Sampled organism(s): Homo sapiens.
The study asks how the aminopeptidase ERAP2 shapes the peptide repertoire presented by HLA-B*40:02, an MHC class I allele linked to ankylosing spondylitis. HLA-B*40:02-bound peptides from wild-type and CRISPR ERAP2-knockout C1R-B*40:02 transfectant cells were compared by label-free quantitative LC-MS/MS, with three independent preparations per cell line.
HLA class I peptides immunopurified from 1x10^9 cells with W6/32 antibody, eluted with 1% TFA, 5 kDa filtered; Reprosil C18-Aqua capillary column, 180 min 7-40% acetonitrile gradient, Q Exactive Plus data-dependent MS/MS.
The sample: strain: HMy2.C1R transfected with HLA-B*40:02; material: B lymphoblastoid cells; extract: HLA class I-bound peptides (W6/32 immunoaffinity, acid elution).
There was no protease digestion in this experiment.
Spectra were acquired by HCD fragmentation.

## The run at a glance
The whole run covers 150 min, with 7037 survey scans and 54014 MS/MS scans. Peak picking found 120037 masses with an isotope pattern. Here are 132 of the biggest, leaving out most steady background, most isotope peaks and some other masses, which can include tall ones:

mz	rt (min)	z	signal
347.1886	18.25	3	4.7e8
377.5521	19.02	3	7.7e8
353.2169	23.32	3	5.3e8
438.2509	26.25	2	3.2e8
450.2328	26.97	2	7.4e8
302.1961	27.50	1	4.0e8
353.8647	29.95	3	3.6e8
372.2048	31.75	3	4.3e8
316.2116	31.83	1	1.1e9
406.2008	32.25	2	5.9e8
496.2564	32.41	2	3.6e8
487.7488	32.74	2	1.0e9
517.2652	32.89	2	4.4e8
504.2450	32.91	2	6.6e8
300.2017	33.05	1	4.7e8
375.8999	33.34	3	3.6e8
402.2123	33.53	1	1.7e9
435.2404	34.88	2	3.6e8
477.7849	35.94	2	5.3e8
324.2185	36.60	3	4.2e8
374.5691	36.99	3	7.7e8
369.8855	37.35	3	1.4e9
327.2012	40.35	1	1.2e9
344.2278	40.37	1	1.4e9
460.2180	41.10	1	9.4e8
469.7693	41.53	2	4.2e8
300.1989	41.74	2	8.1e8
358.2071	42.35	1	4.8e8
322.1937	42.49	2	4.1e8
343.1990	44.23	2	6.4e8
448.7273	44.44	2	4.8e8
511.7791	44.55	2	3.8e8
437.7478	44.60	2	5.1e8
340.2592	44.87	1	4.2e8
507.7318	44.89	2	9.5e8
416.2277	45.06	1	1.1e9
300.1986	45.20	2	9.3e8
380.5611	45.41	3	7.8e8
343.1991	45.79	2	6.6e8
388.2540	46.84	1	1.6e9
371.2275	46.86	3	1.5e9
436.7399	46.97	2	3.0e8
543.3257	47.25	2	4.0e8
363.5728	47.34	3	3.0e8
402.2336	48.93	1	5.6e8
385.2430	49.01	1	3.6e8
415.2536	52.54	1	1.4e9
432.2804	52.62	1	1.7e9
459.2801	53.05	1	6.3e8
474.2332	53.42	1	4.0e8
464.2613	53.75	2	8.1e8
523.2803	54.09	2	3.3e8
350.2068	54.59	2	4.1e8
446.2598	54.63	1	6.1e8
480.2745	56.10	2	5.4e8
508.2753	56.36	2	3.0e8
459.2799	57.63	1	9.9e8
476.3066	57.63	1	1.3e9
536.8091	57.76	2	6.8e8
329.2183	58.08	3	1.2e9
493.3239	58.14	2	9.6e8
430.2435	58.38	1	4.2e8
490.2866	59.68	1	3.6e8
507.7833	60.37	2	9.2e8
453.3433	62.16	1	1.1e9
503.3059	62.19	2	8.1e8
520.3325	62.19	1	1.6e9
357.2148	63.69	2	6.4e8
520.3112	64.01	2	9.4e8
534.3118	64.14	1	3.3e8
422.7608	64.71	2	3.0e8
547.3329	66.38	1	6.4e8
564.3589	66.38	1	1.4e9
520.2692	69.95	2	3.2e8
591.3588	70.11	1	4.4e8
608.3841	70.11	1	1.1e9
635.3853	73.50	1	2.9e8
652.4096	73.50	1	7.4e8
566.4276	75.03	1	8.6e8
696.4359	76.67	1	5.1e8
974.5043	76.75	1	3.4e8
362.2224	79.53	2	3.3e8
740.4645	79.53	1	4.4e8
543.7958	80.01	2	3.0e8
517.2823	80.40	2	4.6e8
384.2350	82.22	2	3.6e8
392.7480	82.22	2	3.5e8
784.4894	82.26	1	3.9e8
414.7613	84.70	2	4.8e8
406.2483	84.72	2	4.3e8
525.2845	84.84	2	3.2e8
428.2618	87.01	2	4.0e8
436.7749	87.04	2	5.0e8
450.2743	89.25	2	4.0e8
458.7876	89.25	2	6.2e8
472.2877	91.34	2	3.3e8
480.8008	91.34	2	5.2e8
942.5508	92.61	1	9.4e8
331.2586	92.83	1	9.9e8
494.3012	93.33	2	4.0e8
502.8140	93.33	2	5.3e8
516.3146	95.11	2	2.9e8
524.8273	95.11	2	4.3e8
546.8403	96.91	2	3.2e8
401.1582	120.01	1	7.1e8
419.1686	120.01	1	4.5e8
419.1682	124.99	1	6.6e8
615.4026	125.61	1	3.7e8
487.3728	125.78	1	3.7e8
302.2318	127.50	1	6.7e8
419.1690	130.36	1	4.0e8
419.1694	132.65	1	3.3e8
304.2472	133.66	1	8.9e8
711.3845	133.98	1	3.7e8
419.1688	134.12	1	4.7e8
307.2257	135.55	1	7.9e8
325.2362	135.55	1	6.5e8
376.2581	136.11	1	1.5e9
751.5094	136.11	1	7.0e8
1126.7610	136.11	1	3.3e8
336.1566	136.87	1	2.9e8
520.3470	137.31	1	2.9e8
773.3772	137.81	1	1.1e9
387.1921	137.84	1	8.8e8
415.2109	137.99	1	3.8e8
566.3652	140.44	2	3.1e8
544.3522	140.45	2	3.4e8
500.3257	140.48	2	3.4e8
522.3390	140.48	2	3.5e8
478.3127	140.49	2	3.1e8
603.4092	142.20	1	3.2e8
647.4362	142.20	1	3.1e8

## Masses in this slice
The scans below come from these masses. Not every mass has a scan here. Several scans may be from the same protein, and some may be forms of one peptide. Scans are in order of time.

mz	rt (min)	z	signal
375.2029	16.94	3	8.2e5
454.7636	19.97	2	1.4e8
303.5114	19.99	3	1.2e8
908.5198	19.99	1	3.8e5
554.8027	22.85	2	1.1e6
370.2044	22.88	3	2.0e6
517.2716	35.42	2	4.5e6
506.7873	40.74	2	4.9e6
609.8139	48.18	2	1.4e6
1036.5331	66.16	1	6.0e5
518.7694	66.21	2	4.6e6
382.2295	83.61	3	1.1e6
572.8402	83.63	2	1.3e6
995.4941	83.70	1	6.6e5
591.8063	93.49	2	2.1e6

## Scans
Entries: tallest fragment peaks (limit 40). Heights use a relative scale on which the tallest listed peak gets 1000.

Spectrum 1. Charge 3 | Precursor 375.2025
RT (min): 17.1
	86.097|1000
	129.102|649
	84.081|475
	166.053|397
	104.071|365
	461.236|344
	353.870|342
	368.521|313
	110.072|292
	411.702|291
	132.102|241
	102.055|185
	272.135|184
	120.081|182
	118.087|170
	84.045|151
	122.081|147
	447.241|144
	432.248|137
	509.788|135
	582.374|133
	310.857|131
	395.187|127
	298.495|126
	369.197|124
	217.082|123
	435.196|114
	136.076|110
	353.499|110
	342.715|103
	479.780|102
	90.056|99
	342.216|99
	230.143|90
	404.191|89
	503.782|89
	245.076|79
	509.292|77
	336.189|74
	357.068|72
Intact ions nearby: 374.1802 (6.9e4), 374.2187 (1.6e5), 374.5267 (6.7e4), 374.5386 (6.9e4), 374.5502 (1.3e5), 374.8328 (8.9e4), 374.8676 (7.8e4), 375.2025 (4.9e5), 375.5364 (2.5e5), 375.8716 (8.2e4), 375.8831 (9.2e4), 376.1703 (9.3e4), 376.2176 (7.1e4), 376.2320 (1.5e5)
Peptide call: RDYAKKPVM[+15.9949]
Match confidence: fairly high, 90%
Ion assignments: 84.08 imm(K-NH3); 102.06 y1-CH4SO+; 136.08 imm(Y); 166.05 y1+; 272.14 b2+; 353.87 prec-CH4SO+++; 369.20 prec-H2O+++; 435.20 b3+; 479.78 b8++

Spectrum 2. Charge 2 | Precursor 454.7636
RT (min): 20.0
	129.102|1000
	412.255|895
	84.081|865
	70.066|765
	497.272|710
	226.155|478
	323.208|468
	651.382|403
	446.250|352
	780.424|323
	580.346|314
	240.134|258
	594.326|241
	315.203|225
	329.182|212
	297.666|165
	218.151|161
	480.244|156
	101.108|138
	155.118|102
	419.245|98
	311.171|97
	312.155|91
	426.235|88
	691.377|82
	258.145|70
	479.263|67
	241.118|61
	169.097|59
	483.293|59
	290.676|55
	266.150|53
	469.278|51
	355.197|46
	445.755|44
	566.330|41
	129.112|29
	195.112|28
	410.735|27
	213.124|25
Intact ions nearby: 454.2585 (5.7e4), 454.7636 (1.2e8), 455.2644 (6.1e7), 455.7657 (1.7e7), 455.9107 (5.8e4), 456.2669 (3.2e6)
Peptide call: KEAPAPPKA
Match confidence: high, 99%
Ion assignments: 70.07 imm(P); 84.08 imm(K-NH3); 101.11 a1+; 169.10 int AP; 195.11 int PP; 218.15 y2+; 226.16 int PK; 240.13 b2-H2O+; 241.12 b2-NH3+; 258.15 b2+; 266.15 int PAP; 290.68 y6++; 297.67 b6++; 311.17 b3-H2O+; 312.16 b3-NH3+; 315.20 y3+; 323.21 int PPK; 329.18 b3+; 412.26 y4+; 426.24 b4+; 445.76 prec-H2O++; 446.25 prec-NH3++; 469.28 a5+; 479.26 b5-H2O+; 480.24 b5-NH3+; 483.29 y5+; 497.27 b5+; 566.33 a6+; 580.35 y6+; 594.33 b6+; 651.38 y7+; 691.38 b7+; 780.42 y8+

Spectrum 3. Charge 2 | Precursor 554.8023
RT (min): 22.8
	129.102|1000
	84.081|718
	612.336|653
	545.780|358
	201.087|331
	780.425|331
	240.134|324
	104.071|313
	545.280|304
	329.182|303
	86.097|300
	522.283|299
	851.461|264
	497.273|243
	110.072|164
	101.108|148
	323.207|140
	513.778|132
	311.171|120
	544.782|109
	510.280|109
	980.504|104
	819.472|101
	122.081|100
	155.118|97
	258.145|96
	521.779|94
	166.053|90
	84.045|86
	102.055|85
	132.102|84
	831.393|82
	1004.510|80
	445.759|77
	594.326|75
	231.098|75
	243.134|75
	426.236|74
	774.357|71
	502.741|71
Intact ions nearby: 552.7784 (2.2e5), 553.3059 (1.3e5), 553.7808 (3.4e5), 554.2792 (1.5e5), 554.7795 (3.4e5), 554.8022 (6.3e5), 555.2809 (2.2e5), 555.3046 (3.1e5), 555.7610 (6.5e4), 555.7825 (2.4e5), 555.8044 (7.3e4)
Relative to scan 2, the neutral mass is about 200.08 Da heavier. The peaks in common include that scan's b2+, b3+, b4+, b5+ and b6+. Moved by the same mass: that scan's y4+ to 612.34 (y6+ here), y6+ to 780.43 (y8+ here), y7+ to 851.46 (y9+ here), y8+ to 980.50 (y10+ here).
Peptide call: KEAPAPPKAEA
Match confidence: high, 99%
Ion assignments: 84.05 imm(E-H2O); 84.08 imm(K-NH3); 101.11 a1+; 102.06 imm(E); 201.09 y2-H2O+; 240.13 b2-H2O+; 258.15 b2+; 311.17 b3-H2O+; 323.21 int PPK; 329.18 b3+; 426.24 b4+; 445.76 b9++; 497.27 b5+; 510.28 b10++; 594.33 b6+; 612.34 y6+; 780.43 y8+; 819.47 b8+; 851.46 y9+; 980.50 y10+

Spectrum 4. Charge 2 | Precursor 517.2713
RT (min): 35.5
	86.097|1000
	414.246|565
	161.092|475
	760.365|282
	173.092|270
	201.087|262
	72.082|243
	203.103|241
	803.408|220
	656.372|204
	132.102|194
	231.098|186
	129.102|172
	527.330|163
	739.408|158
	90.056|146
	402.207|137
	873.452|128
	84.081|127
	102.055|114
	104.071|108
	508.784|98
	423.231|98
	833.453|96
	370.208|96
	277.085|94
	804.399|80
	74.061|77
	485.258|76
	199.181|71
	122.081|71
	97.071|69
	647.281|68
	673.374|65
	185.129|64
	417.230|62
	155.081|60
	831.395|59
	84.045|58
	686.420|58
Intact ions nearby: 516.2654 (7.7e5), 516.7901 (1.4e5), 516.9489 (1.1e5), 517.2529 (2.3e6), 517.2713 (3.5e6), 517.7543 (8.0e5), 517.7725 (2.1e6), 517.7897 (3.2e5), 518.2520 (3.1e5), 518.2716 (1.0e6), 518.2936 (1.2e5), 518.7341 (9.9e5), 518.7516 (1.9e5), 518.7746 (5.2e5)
Peptide call: AEM[+15.9949]NGKLIAA
Match confidence: high, 99%
Ion assignments: 84.05 imm(E-H2O); 84.08 imm(K-NH3); 86.10 imm(L/I); 90.06 y1+; 102.06 imm(E); 161.09 y2+; 173.09 a2+; 185.13 int IA; 201.09 b2+; 277.09 int EM[+15.9949]; 417.23 y8++; 647.28 b6+; 686.42 y7+; 760.37 b7+; 833.45 y8+; 873.45 b8+

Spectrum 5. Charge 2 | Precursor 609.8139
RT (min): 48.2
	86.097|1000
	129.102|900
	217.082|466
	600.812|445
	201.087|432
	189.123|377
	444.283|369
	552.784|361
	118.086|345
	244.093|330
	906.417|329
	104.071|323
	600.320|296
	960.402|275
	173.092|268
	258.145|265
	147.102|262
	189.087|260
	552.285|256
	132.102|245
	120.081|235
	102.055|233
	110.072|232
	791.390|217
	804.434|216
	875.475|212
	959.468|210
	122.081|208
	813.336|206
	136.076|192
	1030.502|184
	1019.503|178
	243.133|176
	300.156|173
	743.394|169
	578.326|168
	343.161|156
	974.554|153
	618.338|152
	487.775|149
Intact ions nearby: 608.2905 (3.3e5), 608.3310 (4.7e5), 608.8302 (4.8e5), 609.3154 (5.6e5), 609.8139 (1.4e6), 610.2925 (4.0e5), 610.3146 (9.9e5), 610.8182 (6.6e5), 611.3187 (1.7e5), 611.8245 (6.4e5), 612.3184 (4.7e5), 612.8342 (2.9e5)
Peptide call: SELEKGVSEAAV
Match confidence: fairly high, 90%
Ion assignments: 86.10 imm(L/I); 102.06 imm(E); 118.09 y1+; 189.09 a2+; 189.12 y2+; 217.08 b2+; 600.81 prec-H2O++; 743.39 b7+; 959.47 b9+; 1030.50 b10+

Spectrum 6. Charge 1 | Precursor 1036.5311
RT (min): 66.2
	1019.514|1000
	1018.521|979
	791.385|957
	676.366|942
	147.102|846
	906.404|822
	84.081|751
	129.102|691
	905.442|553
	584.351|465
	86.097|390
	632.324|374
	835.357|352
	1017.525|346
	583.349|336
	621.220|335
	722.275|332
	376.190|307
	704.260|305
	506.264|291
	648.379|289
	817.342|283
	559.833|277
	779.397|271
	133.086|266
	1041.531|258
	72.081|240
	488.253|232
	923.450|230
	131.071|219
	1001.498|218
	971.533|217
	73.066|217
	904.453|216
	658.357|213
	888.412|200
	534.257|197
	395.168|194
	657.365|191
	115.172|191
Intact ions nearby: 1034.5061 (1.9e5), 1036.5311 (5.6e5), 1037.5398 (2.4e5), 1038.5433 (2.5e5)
Peptide call: KEFTGIDNL
Match confidence: high, 99%
Ion assignments: 84.08 imm(K-NH3); 86.10 imm(L/I); 488.25 b4-H2O+; 506.26 b4+; 632.32 y6+; 658.36 b6-H2O+; 676.37 b6+; 779.40 y7+; 791.39 b7+; 888.41 b8-NH3+; 905.44 b8+; 1018.52 prec-H2O+; 1019.51 prec-NH3+

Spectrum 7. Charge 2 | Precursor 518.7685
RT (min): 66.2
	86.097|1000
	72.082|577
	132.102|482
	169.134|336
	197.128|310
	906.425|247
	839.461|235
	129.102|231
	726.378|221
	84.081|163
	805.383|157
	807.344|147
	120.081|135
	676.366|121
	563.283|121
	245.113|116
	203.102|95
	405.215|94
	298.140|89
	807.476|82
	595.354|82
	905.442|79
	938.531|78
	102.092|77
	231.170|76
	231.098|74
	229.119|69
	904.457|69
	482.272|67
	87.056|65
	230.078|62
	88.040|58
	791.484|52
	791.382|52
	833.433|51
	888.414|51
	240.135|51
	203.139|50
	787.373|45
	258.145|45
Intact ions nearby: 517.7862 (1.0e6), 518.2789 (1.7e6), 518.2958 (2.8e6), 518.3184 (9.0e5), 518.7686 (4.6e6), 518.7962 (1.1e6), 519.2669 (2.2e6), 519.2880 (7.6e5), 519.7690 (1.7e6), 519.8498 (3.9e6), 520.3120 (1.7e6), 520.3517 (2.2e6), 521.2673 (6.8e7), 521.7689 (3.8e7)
Peptide call: KEFTGIDNL
Match confidence: high, 99%
Ion assignments: 84.08 imm(K-NH3); 86.10 imm(L/I); 87.06 imm(N); 88.04 imm(D); 120.08 imm(F); 132.10 y1+; 229.12 y2-NH3+; 240.14 b2-H2O+; 258.15 b2+; 405.22 b3+; 563.28 b5+; 676.37 b6+; 888.41 b8-NH3+; 905.44 b8+

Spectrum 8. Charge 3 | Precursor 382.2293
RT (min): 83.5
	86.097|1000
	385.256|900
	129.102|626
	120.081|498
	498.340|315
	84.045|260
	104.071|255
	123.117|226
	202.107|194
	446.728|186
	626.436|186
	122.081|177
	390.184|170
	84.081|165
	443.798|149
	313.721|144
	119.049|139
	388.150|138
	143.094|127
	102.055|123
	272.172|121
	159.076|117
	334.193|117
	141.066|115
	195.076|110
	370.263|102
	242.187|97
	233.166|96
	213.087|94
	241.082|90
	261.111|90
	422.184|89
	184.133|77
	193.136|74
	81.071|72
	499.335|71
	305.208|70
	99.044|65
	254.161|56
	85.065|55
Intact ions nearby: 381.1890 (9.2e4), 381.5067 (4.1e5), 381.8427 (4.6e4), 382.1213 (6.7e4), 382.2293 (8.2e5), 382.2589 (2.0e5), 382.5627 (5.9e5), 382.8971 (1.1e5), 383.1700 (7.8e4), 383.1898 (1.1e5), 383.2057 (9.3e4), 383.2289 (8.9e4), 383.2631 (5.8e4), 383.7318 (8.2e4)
Peptide call: EEFLKLPRL
Match confidence: high, 99%
Ion assignments: 84.05 imm(E-H2O); 84.08 imm(K-NH3); 86.10 imm(L/I); 102.06 a1+; 120.08 imm(F); 241.08 b2-H2O+; 242.19 int LK; 254.16 int PR; 305.21 y5-NH3++; 313.72 y5++; 370.26 y6++; 385.26 y3+; 388.15 b3-H2O+; 443.80 y7++; 498.34 y4+; 626.44 y5+

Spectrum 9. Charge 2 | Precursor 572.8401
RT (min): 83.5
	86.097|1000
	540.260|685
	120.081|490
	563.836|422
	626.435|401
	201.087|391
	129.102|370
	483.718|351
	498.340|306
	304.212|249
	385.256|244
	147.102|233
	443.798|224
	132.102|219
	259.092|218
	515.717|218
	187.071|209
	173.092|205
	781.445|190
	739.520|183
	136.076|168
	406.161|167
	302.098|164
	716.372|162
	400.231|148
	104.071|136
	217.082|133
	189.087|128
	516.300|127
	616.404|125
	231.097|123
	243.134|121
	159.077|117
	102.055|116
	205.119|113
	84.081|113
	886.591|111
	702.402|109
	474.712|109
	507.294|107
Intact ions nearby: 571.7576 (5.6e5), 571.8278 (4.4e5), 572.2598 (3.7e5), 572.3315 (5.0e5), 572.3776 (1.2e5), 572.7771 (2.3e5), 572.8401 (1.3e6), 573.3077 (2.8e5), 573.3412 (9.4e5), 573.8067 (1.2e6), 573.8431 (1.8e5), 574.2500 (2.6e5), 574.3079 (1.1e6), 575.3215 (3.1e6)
The same neutral mass as scan 8, at another charge and at about the same time. Shared peaks include that scan's y3+, y4+, y5+ and y7++.
Peptide call: EEFLKLPRL
Match confidence: high, 99%
Ion assignments: 84.08 imm(K-NH3); 86.10 imm(L/I); 102.06 a1+; 120.08 imm(F); 132.10 y1+; 231.10 a2+; 259.09 b2+; 385.26 y3+; 406.16 b3+; 443.80 y7++; 498.34 y4+; 507.29 b8++; 563.84 prec-H2O++; 626.44 y5+; 739.52 y6+; 886.59 y7+

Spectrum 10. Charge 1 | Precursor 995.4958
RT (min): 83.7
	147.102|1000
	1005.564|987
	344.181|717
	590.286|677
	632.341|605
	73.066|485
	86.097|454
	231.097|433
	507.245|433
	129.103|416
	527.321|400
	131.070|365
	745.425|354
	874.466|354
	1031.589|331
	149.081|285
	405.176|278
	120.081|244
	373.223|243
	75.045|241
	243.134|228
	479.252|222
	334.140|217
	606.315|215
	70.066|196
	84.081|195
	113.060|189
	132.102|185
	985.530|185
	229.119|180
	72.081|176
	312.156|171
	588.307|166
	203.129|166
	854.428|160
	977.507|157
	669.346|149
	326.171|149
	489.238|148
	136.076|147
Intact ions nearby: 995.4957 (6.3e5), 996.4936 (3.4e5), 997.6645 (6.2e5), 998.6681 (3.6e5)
Peptide call: TELYVEEL
Match confidence: high, 99%
Ion assignments: 72.08 imm(V); 86.10 imm(L/I); 132.10 y1+; 136.08 imm(Y); 231.10 b2+; 243.13 y2-H2O+; 344.18 b3+; 479.25 a4+; 489.24 b4-H2O+; 507.25 b4+; 588.31 b5-H2O+; 606.32 b5+

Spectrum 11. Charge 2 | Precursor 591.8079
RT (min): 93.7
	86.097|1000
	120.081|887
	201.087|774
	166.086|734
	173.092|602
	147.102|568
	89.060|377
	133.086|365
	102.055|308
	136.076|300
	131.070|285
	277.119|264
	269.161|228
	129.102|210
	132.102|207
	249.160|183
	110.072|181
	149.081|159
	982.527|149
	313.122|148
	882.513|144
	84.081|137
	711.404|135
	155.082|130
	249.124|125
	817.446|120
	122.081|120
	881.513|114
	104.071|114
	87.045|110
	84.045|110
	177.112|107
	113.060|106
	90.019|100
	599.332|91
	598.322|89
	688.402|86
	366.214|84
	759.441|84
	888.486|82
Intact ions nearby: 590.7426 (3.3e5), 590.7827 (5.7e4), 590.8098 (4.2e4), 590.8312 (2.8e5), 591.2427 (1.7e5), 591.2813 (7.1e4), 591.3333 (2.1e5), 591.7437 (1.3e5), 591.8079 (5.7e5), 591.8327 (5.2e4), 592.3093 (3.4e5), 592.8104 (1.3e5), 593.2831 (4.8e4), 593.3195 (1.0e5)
Peptide call: AEFAKLVEEF
Match confidence: fairly high, 90%
Ion assignments: 84.05 imm(E-H2O); 84.08 imm(K-NH3); 86.10 imm(L/I); 102.06 imm(E); 120.08 imm(F); 166.09 y1+; 173.09 a2+; 201.09 b2+; 277.12 y2-H2O+; 759.44 b7+; 817.45 y7-H2O+; 888.49 b8+; 982.53 y8+

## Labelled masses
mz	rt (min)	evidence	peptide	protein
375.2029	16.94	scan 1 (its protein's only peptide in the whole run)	RDYAKKPVM[+15.9949]	MRPL54 (rests on one peptide)
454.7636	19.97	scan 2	KEAPAPPKA	RPL23A
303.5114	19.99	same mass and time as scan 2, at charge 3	KEAPAPPKA	RPL23A
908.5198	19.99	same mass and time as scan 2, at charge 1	KEAPAPPKA	RPL23A
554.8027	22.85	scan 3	KEAPAPPKAEA	RPL23A
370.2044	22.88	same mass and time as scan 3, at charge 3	KEAPAPPKAEA	RPL23A
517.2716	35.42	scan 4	AEM[+15.9949]NGKLIAA	IVNS1ABP
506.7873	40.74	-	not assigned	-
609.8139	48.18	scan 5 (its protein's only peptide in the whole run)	SELEKGVSEAAV	SCAF4 (rests on one peptide)
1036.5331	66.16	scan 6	KEFTGIDNL	MDN1
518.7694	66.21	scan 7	KEFTGIDNL	MDN1
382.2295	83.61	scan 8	EEFLKLPRL	IVNS1ABP
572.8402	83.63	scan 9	EEFLKLPRL	IVNS1ABP
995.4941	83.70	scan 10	TELYVEEL	MDN1
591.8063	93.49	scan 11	AEFAKLVEEF	MDN1

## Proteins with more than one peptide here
- Scans 2 and 3: 2 peptides of Large ribosomal subunit protein uL23 (RPL23A, P62750). These scans cover residues 7-17 of its 156 residues.
- Scans 4, 8 and 9: 2 peptides of Influenza virus NS1A-binding protein (IVNS1ABP, Q9Y6Y0). These scans cover residues 168-176 and 364-373 of its 642 residues.
- Scans 6, 7, 10 and 11: 3 peptides of Midasin (MDN1, Q9NU22). These scans cover residues 903-910, 1695-1703 and 2194-2203 of its 5596 residues.